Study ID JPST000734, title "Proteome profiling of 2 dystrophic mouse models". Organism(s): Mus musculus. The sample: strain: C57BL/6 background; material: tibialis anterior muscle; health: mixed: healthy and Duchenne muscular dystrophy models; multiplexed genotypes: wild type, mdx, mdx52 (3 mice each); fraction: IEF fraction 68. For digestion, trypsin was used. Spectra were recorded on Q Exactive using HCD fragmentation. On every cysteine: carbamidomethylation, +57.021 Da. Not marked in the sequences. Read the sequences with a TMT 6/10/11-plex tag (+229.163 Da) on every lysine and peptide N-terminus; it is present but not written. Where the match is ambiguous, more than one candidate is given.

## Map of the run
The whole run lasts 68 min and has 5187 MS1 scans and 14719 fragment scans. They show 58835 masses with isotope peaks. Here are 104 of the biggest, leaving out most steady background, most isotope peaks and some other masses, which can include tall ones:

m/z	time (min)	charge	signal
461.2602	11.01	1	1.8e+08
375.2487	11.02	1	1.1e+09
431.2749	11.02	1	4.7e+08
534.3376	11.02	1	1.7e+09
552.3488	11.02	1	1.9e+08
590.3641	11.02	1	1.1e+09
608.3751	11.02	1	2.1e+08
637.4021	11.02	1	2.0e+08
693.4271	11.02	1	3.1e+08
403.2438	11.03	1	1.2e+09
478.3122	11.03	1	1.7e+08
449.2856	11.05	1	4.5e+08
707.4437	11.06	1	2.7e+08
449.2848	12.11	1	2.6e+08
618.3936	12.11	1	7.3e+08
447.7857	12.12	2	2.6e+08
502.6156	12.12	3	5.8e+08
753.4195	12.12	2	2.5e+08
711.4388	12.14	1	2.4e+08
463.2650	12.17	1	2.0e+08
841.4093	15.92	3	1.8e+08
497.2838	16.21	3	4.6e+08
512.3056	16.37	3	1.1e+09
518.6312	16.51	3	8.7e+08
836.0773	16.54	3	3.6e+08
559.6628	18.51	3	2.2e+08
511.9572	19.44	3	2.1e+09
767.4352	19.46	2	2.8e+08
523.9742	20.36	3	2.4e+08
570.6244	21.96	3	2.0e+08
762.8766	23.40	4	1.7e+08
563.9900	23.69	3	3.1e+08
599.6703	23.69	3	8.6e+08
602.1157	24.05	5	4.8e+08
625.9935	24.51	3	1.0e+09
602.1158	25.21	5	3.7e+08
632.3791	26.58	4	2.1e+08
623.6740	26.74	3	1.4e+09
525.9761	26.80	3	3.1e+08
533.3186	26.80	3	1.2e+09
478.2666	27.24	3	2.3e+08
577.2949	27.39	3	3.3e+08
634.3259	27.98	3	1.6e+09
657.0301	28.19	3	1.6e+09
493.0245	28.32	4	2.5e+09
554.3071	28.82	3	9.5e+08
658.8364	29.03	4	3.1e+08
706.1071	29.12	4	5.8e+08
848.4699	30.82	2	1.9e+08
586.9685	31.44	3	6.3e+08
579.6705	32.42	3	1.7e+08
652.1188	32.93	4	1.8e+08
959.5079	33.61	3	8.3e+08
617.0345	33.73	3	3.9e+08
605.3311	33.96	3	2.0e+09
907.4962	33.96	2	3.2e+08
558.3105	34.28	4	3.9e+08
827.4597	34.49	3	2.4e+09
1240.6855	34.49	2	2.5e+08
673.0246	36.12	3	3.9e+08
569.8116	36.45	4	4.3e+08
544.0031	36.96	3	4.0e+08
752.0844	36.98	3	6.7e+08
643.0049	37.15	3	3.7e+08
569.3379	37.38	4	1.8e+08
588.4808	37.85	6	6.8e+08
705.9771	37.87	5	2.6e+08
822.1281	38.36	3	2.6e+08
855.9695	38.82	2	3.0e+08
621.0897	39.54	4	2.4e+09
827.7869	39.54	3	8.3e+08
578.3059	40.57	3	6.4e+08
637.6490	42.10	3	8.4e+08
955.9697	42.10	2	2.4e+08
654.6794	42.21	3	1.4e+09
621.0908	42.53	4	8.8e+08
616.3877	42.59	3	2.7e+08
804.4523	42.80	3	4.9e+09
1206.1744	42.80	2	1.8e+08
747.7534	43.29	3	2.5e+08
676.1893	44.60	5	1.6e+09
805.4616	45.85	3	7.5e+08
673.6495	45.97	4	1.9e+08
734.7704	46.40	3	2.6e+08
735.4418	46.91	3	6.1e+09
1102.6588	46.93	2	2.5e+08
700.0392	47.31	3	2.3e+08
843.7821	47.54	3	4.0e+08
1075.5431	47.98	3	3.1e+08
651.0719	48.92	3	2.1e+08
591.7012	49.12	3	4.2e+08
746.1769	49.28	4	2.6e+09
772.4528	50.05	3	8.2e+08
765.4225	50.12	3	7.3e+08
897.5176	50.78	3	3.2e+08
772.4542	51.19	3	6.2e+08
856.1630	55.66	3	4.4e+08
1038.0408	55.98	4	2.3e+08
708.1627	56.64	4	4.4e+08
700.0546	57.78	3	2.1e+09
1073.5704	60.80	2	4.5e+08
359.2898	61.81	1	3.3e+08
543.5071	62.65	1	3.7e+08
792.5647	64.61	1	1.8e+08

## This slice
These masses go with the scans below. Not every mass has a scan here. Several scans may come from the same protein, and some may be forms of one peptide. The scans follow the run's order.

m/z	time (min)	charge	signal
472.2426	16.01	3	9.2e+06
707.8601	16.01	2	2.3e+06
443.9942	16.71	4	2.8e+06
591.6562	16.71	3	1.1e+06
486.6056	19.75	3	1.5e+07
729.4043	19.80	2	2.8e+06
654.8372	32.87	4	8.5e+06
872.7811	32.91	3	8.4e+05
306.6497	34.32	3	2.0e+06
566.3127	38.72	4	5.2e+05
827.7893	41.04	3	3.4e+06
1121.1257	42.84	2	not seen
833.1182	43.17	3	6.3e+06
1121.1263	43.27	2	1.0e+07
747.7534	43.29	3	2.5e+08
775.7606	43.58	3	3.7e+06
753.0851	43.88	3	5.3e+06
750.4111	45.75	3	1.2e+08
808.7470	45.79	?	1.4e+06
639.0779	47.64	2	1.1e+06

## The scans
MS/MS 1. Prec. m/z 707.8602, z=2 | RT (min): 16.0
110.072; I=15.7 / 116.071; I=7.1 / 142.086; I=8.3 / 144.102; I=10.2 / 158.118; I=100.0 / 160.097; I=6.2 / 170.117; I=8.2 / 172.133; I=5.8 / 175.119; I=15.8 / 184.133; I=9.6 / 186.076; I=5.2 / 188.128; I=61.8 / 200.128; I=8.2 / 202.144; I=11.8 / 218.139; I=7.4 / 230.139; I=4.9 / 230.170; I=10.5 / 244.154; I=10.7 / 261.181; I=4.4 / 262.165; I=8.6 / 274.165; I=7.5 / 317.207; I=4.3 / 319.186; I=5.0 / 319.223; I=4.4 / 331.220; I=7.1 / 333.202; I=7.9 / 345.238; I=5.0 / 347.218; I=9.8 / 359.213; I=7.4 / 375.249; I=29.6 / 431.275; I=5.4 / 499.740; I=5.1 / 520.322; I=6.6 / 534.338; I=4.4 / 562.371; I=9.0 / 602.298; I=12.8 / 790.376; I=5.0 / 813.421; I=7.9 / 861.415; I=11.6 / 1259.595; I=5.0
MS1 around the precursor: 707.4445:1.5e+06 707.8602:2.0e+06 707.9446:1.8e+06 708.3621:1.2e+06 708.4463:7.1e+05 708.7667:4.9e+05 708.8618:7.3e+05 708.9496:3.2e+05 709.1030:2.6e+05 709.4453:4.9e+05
Peaks accounted for: 175.119: y1 +R, 813.421: y7, 359.213: b1 +E, 602.298: b3 +QD, 790.376: b5 +TS, 861.415: b6 +A, 499.740: b7^2 +H, 331.220: a1, 110.072: imm. H, 230.170: whole tag
Best match: EQDTSAHLER (confident)
From: Myosin-4 (Myh4, Q5SX39) (or a close relative)

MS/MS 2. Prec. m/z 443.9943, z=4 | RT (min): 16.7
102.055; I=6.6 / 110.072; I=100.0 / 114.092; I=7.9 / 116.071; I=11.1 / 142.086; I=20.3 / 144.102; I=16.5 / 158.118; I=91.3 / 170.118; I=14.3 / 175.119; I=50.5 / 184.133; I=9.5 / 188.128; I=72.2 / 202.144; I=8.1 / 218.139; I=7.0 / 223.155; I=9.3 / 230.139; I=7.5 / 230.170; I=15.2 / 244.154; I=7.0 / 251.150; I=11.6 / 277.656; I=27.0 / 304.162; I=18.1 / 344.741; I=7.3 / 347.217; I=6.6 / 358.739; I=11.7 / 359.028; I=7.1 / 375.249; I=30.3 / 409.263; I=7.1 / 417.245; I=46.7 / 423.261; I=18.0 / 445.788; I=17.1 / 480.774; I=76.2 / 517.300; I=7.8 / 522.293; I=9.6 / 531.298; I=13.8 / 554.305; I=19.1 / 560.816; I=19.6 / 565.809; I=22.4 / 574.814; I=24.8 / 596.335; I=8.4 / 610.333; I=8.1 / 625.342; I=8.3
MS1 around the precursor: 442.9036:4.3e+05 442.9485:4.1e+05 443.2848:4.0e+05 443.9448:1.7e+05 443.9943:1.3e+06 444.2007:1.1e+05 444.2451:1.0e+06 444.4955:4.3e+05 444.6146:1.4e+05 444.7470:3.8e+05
Peaks accounted for: 175.119: y1 +R, 304.162: y2 +E, 417.245: y3 +L, 554.305: y4 +H, 277.656: y4^2, 625.342: y5 +A, 358.739: b2^2 +KE, 423.261: b3^2 +Q[Deamidated], 480.774: b4^2 +D, 531.298: b5^2 +T, 574.814: b6^2 +S, 610.333: b7^2 +A, 522.293: b5-H2O^2, 565.809: b6-H2O^2, 223.155: internal HL-CO, 251.150: internal HL, 102.055: imm. E, 110.072: imm. H, 230.170: whole tag
Best match: KEQ[Deamidated]DTSAHLER (confident)
From: Myosin-4 (Myh4, Q5SX39) (or a close relative)

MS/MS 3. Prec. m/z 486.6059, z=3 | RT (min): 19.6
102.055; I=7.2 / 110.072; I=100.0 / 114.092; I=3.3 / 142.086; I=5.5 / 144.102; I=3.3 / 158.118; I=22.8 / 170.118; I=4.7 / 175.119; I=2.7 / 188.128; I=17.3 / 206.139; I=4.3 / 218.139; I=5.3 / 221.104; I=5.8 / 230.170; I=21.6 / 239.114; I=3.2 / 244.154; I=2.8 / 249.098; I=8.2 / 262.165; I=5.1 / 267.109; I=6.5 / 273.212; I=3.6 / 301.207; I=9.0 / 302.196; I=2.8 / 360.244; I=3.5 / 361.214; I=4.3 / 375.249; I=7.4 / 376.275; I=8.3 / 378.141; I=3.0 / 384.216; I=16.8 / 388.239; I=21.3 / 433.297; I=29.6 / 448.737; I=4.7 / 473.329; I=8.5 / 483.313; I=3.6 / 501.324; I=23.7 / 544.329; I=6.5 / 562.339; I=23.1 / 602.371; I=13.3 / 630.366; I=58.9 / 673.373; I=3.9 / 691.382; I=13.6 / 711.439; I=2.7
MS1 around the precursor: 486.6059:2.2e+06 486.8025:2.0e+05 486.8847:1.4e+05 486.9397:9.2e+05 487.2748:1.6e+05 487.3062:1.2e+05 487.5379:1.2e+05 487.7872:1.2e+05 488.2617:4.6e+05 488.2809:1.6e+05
Peaks accounted for: 376.275: y1 +K, 433.297: y2 +G, 562.339: y3 +E, 691.382: y4 +E, 301.207: b1 +A, 388.239: b2 +S, 501.324: b3 +L, 630.366: b4 +E, 384.216: b5^2 +H, 448.737: b6^2 +E, 544.329: y3-H2O, 673.373: y4-H2O, 483.313: b3-H2O, 273.212: a1, 360.244: a2, 473.329: a3, 602.371: a4, 239.114: internal EH-CO, 249.098: internal EH-H2O, 267.109: internal EH, 102.055: imm. E, 110.072: imm. H, 230.170: whole tag
Best match: ASLEHEEGK (confident)
From: Myosin-4 (Myh4, Q5SX39) (or a close relative)

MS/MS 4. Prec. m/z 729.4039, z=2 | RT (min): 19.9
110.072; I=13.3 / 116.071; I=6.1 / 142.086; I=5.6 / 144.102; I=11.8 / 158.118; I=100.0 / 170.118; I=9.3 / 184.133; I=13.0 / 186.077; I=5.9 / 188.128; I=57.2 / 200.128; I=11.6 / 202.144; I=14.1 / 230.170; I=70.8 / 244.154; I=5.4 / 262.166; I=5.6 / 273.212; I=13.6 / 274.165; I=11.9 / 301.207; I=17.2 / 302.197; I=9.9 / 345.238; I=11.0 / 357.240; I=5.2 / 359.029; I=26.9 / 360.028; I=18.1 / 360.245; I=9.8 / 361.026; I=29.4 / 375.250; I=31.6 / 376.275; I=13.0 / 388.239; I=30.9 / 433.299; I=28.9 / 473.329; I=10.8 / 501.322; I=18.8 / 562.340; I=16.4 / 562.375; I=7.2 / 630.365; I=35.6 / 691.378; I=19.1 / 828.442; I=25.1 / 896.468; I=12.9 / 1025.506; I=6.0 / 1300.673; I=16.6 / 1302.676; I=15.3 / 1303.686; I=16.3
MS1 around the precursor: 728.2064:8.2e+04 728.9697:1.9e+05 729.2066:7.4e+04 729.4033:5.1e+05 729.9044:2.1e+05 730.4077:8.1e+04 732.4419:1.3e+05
Same neutral mass as scan 3, at another charge and at about the same time. The peaks in common include that scan's b1, b2, b3, b4, y1, y2, y3 and y4.
Peaks accounted for: 376.275: y1 +K, 433.299: y2 +G, 562.340: y3 +E, 691.378: y4 +E, 828.442: y5 +H, 301.207: b1 +A, 388.239: b2 +S, 501.322: b3 +L, 630.365: b4 +E, 896.468: b6 +HE, 1025.506: b7 +E, 273.212: a1, 360.245: a2, 473.329: a3, 110.072: imm. H, 230.170: whole tag
Best match: ASLEHEEGK (confident)
From: Myosin-4 (Myh4, Q5SX39) (or a close relative)

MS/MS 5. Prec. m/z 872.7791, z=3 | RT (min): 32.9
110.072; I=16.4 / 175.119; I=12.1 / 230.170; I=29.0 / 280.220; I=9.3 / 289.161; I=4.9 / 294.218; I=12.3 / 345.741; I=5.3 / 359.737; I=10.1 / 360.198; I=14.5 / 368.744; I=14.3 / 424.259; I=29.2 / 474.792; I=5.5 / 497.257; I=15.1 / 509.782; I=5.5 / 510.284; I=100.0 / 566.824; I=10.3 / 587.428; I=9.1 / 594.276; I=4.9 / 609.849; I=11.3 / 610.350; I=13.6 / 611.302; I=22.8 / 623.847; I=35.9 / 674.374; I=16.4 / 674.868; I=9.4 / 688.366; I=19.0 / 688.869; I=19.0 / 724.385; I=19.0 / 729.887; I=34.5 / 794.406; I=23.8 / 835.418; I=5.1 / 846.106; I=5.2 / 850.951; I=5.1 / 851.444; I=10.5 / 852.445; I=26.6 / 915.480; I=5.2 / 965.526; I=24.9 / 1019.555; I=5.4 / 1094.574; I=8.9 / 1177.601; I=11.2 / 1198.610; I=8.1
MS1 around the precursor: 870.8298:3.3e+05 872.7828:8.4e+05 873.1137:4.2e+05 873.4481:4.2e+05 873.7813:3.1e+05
Peaks accounted for: 175.119: y1 +R, 289.161: y2 +N, 360.198: y3 +A, 497.257: y4 +H, 611.302: y5 +N, 724.385: y6 +L, 852.445: y7 +Q, 965.526: y8 +I, 1094.574: y9 +E, 587.428: b1 +K, 294.218: b1^2, 359.737: b2^2 +M, 424.259: b3^2 +E, 1019.555: b5 +GD, 510.284: b5^2, 566.824: b6^2 +L, 623.847: b7^2 +N, 688.366: b8^2 +E, 594.276: y5-NH3, 835.418: y7-NH3, 1177.601: y10-CH4SO, 851.444: prec-CH4SO^3, 110.072: imm. H, 230.170: whole tag, 688.869: b8^2 isotope
Best match: KMEGDLNEM[Oxidation]EIQLNHANR (confident)
From: Myosin-4 (Myh4, Q5SX39) (or a close relative)

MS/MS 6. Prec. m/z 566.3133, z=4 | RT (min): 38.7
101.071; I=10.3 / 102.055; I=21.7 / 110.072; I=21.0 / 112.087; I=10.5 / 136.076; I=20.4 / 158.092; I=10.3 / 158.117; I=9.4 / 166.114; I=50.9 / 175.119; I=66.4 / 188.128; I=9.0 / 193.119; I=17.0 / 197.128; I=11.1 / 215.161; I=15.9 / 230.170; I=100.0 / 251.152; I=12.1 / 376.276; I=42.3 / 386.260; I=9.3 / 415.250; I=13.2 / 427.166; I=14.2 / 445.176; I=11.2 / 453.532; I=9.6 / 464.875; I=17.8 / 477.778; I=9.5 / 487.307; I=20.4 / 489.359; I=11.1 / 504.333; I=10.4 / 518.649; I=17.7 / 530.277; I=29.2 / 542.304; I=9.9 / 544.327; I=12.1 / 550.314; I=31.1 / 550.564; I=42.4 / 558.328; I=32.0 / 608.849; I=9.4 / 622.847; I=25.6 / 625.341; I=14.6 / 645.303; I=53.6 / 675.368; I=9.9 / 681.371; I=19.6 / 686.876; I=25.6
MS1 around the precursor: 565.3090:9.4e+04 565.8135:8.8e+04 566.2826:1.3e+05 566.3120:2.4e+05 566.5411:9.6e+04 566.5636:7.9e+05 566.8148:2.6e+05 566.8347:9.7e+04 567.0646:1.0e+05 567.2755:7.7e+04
Peaks accounted for: 175.119: y1 +R, 166.114: y2^2 +R, 415.250: b2 +GQ, 530.277: b3 +D, 645.303: b4 +D, 558.328: b6^2 +LK, 622.847: b7^2 +E, 686.876: b8^2 +Q, 158.092: y1-NH3, 542.304: y4-NH3, 550.314: prec-CH4SO^4, 101.071: imm. Q, 102.055: imm. E, 112.087: imm. R-NH3, 230.170: whole tag, 550.564: prec-CH4SO^4 isotope
Best match: GQDDLKEQLAM[Oxidation]VERR (confident)
From: Myosin-4 (Myh4, Q5SX39)

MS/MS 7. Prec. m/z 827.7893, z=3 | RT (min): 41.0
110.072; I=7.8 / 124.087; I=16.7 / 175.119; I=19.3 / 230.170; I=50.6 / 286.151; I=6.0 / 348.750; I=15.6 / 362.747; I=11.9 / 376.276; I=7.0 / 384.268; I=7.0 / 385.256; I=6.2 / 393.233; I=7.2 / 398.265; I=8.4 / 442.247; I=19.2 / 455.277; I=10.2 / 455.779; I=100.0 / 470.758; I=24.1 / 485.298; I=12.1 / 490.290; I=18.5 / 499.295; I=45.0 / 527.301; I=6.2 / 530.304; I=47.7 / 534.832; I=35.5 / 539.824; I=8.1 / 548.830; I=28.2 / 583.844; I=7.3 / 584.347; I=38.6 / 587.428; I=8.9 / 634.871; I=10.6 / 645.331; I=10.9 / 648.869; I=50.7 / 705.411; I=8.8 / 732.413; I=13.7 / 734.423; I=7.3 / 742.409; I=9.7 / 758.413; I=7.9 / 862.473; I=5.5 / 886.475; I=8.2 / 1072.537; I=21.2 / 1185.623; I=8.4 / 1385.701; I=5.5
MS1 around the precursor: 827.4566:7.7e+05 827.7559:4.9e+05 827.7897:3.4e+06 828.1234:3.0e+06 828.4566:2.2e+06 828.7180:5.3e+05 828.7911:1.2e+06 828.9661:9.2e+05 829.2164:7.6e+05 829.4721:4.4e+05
Peaks accounted for: 175.119: y1 +R, 530.304: y4 +NLQ, 645.331: y5 +D, 758.413: y6 +I, 886.475: y7 +Q, 1072.537: y9 +GE, 1185.623: y10 +L, 1385.701: y12 +AE, 587.428: b1 +K, 362.747: b2^2 +H, 398.265: b3^2 +A, 455.779: b4^2 +D, 499.295: b5^2 +S, 548.830: b6^2 +V, 584.347: b7^2 +A, 648.869: b8^2 +E, 705.411: b9^2 +L, 862.473: b12^2 +GEQ, 286.151: y2-NH3, 490.290: b5-H2O^2, 539.824: b6-H2O^2, 110.072: imm. H, 230.170: whole tag
Best match: KHADSVAELGEQIDNLQR (confident)
From: Myosin-4 (Myh4, Q5SX39) (or a close relative)

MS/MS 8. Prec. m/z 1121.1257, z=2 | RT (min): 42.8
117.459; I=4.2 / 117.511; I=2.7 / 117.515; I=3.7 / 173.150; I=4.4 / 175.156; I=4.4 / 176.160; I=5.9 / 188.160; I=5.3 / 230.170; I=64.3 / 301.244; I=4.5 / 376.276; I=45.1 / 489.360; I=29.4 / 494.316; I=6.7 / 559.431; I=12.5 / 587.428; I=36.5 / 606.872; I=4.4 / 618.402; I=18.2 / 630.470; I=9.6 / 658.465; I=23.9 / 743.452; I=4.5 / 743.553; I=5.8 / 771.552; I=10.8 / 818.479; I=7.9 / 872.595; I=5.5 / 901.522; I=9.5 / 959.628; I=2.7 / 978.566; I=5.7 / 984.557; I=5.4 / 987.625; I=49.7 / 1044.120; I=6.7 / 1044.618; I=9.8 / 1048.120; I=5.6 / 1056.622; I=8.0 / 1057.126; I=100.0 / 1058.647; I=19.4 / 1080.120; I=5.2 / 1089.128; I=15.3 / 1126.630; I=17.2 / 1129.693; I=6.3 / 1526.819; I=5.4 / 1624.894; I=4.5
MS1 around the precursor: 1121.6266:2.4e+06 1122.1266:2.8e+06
Peaks accounted for: 376.276: y1 +K, 489.360: y2 +L, 618.402: y3 +E, 818.479: y5 +AE, 587.428: b1 +K, 658.465: b2 +A, 771.552: b3 +I, 872.595: b4 +T, 987.625: b5 +D, 1129.693: b7 +AA, 901.522: y6-CH4SO, 559.431: a1, 630.470: a2, 743.553: a3, 959.628: a5, 1089.128: prec-CH4SO^2, 230.170: whole tag
Best match: KAITDAAM[Oxidation]M[Oxidation]AEELK (confident)
From: Myosin-4 (Myh4, Q5SX39) (or a close relative)

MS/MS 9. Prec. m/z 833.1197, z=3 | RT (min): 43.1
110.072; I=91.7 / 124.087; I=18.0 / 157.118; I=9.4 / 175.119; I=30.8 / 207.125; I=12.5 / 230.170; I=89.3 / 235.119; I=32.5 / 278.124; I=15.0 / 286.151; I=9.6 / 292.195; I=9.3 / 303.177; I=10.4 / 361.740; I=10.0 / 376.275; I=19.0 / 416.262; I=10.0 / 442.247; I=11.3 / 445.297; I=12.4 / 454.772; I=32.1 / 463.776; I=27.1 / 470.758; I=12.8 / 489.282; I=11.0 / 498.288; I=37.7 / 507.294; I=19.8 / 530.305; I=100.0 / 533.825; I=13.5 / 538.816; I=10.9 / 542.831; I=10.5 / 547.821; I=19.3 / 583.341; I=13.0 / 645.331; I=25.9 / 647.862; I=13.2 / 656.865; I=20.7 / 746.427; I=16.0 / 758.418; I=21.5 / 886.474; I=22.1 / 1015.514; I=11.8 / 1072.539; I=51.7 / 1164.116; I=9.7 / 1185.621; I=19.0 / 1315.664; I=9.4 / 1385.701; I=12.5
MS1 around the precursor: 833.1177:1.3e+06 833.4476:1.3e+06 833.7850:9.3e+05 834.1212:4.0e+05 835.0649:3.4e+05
Compared with scan 7, the neutral mass is about 15.99 Da heavier. Recurring here: scan 7's y1, y4, y5, y6, y7, y9, y10 and y12. Shifted by that mass, divided by the ion's charge: that scan's b4^2 to 463.776, b5^2 to 507.294, b8^2 to 656.865.
Peaks accounted for: 175.119: y1 +R, 303.177: y2 +Q, 416.262: y3 +L, 530.305: y4 +N, 645.331: y5 +D, 758.418: y6 +I, 886.474: y7 +Q, 1015.514: y8 +E, 1072.539: y9 +G, 1185.621: y10 +L, 1385.701: y12 +AE, 463.776: b4^2, 507.294: b5^2 +S, 656.865: b8^2 +VAE, 286.151: y2-NH3, 361.740: b2-H2O^2, 454.772: b4-H2O^2, 498.288: b5-H2O^2, 547.821: b6-H2O^2, 583.341: b7-H2O^2, 647.862: b8-H2O^2, 110.072: imm. H, 230.170: whole tag
Best match: KH[Oxidation]ADSVAELGEQIDNLQR (leaning)
From: Myosin-4 (Myh4, Q5SX39) (or a close relative), if the peptide is right

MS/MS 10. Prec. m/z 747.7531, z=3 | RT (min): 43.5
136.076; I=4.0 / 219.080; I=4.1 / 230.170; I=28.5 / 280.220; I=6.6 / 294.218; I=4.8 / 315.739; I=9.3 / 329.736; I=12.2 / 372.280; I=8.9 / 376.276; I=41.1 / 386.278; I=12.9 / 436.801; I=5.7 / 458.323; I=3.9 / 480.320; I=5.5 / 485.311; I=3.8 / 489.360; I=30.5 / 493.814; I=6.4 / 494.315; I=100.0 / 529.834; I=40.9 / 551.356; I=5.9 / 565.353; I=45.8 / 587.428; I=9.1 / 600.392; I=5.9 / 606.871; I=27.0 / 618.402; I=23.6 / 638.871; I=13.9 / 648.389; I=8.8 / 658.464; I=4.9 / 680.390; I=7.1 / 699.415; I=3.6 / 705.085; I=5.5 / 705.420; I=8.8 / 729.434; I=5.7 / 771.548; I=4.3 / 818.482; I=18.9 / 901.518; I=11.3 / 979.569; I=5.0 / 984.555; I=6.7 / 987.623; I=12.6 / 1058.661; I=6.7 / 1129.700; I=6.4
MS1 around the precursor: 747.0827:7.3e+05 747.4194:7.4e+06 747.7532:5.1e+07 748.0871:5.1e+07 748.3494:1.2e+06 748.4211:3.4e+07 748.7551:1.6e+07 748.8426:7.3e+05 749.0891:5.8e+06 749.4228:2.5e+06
The same neutral mass as scan 8, at another charge. The peaks in common include that scan's b2, b3, b5, b7, y1, y2, y3 and y5.
Peaks accounted for: 376.276: y1 +K, 489.360: y2 +L, 618.402: y3 +E, 818.482: y5 +AE, 587.428: b1 +K, 294.218: b1^2, 658.464: b2 +A, 329.736: b2^2, 771.548: b3 +I, 386.278: b3^2, 436.801: b4^2 +T, 987.623: b5 +D, 494.315: b5^2, 1058.661: b6 +A, 529.834: b6^2, 1129.700: b7 +A, 565.353: b7^2, 638.871: b8^2 +M[Oxidation], 600.392: y3-H2O, 729.434: y4-H2O, 901.518: y6-CH4SO, 485.311: b5-H2O^2, 219.080: internal AM[Oxidation], 230.170: whole tag
Best match: KAITDAAM[Oxidation]M[Oxidation]AEELK (confident)
From: Myosin-4 (Myh4, Q5SX39) (or a close relative)

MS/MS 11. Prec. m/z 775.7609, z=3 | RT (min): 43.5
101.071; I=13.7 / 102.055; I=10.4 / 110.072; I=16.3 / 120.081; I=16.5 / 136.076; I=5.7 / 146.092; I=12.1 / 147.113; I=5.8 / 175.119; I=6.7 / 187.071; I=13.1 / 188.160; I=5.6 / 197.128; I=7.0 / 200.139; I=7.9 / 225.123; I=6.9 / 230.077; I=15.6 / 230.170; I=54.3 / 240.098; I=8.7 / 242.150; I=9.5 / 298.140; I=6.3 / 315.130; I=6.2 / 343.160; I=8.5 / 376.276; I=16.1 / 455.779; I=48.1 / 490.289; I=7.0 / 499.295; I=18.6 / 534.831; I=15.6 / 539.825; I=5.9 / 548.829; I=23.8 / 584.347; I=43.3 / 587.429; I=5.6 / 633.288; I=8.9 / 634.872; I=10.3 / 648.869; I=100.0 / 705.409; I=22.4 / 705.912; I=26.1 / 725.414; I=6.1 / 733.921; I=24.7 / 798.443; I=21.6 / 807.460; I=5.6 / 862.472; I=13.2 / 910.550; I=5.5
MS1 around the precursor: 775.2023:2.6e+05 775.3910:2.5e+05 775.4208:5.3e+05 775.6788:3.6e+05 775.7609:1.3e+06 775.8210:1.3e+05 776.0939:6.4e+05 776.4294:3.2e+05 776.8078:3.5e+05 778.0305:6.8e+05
Against scan 7, this peptide measures about 156.09 Da lighter. The peaks in common include that scan's b1, b4^2, b5^2, b6^2, b7^2, b8^2, b9^2 and b12^2.
Peaks accounted for: 587.429: b1 +K, 910.550: b4 +HAD, 455.779: b4^2, 499.295: b5^2 +S, 548.829: b6^2 +V, 584.347: b7^2 +A, 648.869: b8^2 +E, 705.409: b9^2 +L, 733.921: b10^2 +G, 798.443: b11^2 +E, 862.472: b12^2 +Q, 242.150: y2-H2O, 490.289: b5-H2O^2, 539.825: b6-H2O^2, 725.414: b10-NH3^2, 187.071: internal AD, 230.077: internal DN, 315.130: internal GEQ, 343.160: internal IDN, 101.071: imm. Q, 102.055: imm. E, 110.072: imm. H, 230.170: whole tag, 705.912: b9^2 isotope
Best match: KHADSVAELGEQIDNLQ (fairly confident)
From: Myosin-4 (Myh4, Q5SX39) (or a close relative)

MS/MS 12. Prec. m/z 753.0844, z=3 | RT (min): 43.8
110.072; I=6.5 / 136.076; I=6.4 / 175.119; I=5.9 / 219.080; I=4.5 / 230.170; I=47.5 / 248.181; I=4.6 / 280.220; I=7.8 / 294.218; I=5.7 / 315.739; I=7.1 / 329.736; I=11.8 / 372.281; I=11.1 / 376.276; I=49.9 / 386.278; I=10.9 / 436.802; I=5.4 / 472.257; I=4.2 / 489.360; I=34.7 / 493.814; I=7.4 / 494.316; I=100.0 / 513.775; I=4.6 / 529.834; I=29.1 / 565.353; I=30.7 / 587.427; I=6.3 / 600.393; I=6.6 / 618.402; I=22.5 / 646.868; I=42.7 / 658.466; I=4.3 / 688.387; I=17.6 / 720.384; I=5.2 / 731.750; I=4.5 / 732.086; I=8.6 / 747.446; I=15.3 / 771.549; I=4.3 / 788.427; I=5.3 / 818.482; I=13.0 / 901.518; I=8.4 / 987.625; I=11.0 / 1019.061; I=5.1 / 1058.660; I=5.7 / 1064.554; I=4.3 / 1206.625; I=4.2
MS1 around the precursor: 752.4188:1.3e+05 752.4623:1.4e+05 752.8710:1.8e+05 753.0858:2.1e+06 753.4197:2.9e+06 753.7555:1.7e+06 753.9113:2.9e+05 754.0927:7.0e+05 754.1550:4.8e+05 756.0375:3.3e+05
Relative to scan 10, the neutral mass is about 15.99 Da heavier. Shared peaks include scan 10's b5^2, b6, b6^2, b7^2, y1, y2, y3 and y5. Shifted by that mass, divided by the ion's charge: scan 10's b8^2 to 646.868.
Peaks accounted for: 376.276: y1 +K, 489.360: y2 +L, 618.402: y3 +E, 747.446: y4 +E, 818.482: y5 +A, 587.427: b1 +K, 294.218: b1^2, 658.466: b2 +A, 329.736: b2^2, 771.549: b3 +I, 386.278: b3^2, 436.802: b4^2 +T, 987.625: b5 +D, 494.316: b5^2, 1058.660: b6 +A, 529.834: b6^2, 565.353: b7^2 +A, 646.868: b8^2 +M[Dioxidation], 720.384: b9^2 +M[Oxidation], 600.393: y3-H2O, 901.518: y6-CH4SO, 1064.554: y7-CH4SO, 1206.625: y9-CH4SO, 731.750: prec-CH4SO^3, 219.080: internal M[Oxidation]A, 230.170: whole tag, 732.086: prec-CH4SO^3 isotope
Best match: KAITDAAM[Dioxidation]M[Oxidation]AEELK (fairly confident)
From: Myosin-4 (Myh4, Q5SX39) (or a close relative)

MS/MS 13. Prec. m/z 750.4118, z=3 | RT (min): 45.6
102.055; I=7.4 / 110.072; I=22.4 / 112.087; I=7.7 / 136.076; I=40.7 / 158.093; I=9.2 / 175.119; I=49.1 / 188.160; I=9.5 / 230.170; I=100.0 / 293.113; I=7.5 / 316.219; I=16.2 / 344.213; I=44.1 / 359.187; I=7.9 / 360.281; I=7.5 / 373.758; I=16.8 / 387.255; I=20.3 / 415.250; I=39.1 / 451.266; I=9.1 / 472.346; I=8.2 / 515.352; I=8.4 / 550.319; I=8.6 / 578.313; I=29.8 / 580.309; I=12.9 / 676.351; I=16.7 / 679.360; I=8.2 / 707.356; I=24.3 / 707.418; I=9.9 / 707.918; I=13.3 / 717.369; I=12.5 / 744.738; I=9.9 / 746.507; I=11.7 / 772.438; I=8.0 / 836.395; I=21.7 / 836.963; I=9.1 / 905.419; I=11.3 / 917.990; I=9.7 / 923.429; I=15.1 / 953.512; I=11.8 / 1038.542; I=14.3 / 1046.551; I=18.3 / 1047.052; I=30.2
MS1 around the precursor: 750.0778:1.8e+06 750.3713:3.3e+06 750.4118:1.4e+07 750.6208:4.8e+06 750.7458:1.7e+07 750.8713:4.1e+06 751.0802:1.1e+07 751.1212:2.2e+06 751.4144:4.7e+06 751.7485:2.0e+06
Peaks accounted for: 175.119: y1 +R, 746.507: y4 +TLK, 373.758: y4^2, 707.418: y10^2, 917.990: y13^2 +YEE, 953.512: y14^2 +A, 344.213: b1 +N, 415.250: b2 +A, 578.313: b3 +Y, 707.356: b4 +E, 836.395: b5 +E, 923.429: b6 +S, 158.093: y1-NH3, 515.352: y2-NH3, 905.419: b6-H2O, 316.219: a1, 387.255: a2, 550.319: a3, 679.360: a4, 744.738: prec-NH3^3, 293.113: internal YE, 102.055: imm. E, 112.087: imm. R-NH3, 136.076: imm. Y, 230.170: whole tag, 707.918: y10^2 isotope
Best match: NAYEESLD[Dehydrated]QLETLKR (leaning); NAYEESLDQLE[Dehydrated]TLKR (doubtful)
The fragments leave the site open.
From: Myosin-4 (Myh4, Q5SX39) (or a close relative)

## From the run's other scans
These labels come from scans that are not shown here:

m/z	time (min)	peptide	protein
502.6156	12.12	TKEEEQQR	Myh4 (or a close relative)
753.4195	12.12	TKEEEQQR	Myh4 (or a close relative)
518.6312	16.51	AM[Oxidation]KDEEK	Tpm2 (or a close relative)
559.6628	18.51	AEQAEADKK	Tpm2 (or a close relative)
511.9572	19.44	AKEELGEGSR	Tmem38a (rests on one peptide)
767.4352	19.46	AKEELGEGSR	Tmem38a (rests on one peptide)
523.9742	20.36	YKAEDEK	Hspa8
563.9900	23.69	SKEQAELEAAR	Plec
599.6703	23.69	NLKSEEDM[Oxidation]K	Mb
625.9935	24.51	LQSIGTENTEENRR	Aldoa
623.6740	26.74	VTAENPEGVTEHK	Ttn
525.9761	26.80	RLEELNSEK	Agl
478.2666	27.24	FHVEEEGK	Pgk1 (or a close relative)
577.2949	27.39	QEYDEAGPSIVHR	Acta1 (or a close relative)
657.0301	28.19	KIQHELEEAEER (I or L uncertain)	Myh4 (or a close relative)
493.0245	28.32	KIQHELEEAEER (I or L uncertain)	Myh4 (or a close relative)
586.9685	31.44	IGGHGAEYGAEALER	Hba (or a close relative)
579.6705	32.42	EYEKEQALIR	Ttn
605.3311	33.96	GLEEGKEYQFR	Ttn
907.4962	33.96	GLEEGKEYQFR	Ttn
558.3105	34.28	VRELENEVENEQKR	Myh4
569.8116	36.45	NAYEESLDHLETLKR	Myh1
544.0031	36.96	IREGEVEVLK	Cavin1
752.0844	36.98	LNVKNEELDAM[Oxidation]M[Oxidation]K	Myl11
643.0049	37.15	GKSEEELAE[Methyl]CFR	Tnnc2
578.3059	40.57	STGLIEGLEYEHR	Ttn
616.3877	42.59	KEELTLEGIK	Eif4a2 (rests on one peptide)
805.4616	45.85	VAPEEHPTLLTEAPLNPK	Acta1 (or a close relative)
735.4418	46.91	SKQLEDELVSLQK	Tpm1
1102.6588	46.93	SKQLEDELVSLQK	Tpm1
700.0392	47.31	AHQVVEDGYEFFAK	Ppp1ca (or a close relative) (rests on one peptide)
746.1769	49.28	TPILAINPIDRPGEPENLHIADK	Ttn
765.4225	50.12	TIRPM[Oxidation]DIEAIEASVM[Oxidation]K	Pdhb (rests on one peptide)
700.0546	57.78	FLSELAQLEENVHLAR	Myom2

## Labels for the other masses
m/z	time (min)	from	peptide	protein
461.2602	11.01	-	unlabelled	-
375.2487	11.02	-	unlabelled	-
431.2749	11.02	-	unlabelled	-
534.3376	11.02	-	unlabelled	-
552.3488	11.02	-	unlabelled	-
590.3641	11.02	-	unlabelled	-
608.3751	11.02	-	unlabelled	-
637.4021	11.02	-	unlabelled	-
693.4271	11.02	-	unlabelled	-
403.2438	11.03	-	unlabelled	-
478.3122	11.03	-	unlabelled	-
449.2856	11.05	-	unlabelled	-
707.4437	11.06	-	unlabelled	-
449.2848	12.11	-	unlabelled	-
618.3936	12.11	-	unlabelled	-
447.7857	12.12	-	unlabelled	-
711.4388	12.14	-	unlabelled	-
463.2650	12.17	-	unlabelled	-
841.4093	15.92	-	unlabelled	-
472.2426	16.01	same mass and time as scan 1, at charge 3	EQDTSAHLER	Myh4 (or a close relative)
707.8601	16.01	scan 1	EQDTSAHLER	Myh4 (or a close relative)
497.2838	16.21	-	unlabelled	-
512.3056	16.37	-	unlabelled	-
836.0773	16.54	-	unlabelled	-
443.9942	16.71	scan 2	KEQ[Deamidated]DTSAHLER	Myh4 (or a close relative)
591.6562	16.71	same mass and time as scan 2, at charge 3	KEQ[Deamidated]DTSAHLER	Myh4 (or a close relative)
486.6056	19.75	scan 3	ASLEHEEGK	Myh4 (or a close relative)
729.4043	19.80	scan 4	ASLEHEEGK	Myh4 (or a close relative)
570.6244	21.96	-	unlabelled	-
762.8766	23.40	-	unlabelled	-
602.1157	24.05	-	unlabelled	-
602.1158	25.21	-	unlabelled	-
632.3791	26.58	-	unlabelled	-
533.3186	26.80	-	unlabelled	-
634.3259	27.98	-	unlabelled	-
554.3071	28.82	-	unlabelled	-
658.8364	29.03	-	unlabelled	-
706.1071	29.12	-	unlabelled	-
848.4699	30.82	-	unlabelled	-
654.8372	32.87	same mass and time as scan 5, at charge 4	KMEGDLNEM[Oxidation]EIQLNHANR	Myh4 (or a close relative)
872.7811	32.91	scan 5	KMEGDLNEM[Oxidation]EIQLNHANR	Myh4 (or a close relative)
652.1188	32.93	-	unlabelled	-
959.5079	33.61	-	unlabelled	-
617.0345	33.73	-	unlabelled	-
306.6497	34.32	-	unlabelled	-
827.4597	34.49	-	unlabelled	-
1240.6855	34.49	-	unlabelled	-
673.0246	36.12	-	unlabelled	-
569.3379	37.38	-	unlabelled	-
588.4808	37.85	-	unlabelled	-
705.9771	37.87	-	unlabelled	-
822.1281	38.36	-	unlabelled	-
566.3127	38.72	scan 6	GQDDLKEQLAM[Oxidation]VERR	Myh4
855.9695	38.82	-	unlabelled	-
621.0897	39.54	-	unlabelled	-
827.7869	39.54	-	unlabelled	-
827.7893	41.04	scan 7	KHADSVAELGEQIDNLQR	Myh4 (or a close relative)
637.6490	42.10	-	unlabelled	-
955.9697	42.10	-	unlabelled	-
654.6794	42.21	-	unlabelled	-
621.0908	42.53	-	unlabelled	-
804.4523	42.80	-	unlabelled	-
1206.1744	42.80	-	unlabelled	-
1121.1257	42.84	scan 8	KAITDAAM[Oxidation]M[Oxidation]AEELK	Myh4 (or a close relative)
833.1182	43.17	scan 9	KH[Oxidation]ADSVAELGEQIDNLQR (uncertain)	Myh4 (or a close relative), if the peptide is right
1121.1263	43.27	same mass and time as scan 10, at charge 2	KAITDAAM[Oxidation]M[Oxidation]AEELK	Myh4 (or a close relative)
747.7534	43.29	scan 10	KAITDAAM[Oxidation]M[Oxidation]AEELK	Myh4 (or a close relative)
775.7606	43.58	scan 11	KHADSVAELGEQIDNLQ	Myh4 (or a close relative)
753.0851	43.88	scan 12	KAITDAAM[Dioxidation]M[Oxidation]AEELK	Myh4 (or a close relative)
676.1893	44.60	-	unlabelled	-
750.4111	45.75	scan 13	NAYEESLD[Dehydrated]QLETLKR (site uncertain)	Myh4 (or a close relative)
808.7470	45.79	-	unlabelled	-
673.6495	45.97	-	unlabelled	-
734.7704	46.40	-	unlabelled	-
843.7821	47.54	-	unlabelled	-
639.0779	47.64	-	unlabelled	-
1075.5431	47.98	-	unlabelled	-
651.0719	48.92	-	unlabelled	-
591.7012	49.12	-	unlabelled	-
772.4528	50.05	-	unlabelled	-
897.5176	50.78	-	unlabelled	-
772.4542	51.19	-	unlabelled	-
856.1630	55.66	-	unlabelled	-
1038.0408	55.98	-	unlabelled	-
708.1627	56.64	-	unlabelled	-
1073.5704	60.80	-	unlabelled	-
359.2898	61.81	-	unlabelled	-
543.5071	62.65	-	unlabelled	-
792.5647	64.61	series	probably a PEG-type polymer or detergent, in a series 44.026 Da apart in neutral mass	-

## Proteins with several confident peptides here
- Scans 1, 2, 3, 4, 5, 6, 7, 8, 10, 11, 12 and 13: 9 peptides of Myosin-4 (Myh4, Q5SX39). These scans cover residues 1199-1216, 1490-1504, 1553-1561, 1621-1638, 1667-1681 and 1761-1785 of its 1939 residues. 8 of the peptides could also come from a close relative. Scan 9 may belong here too.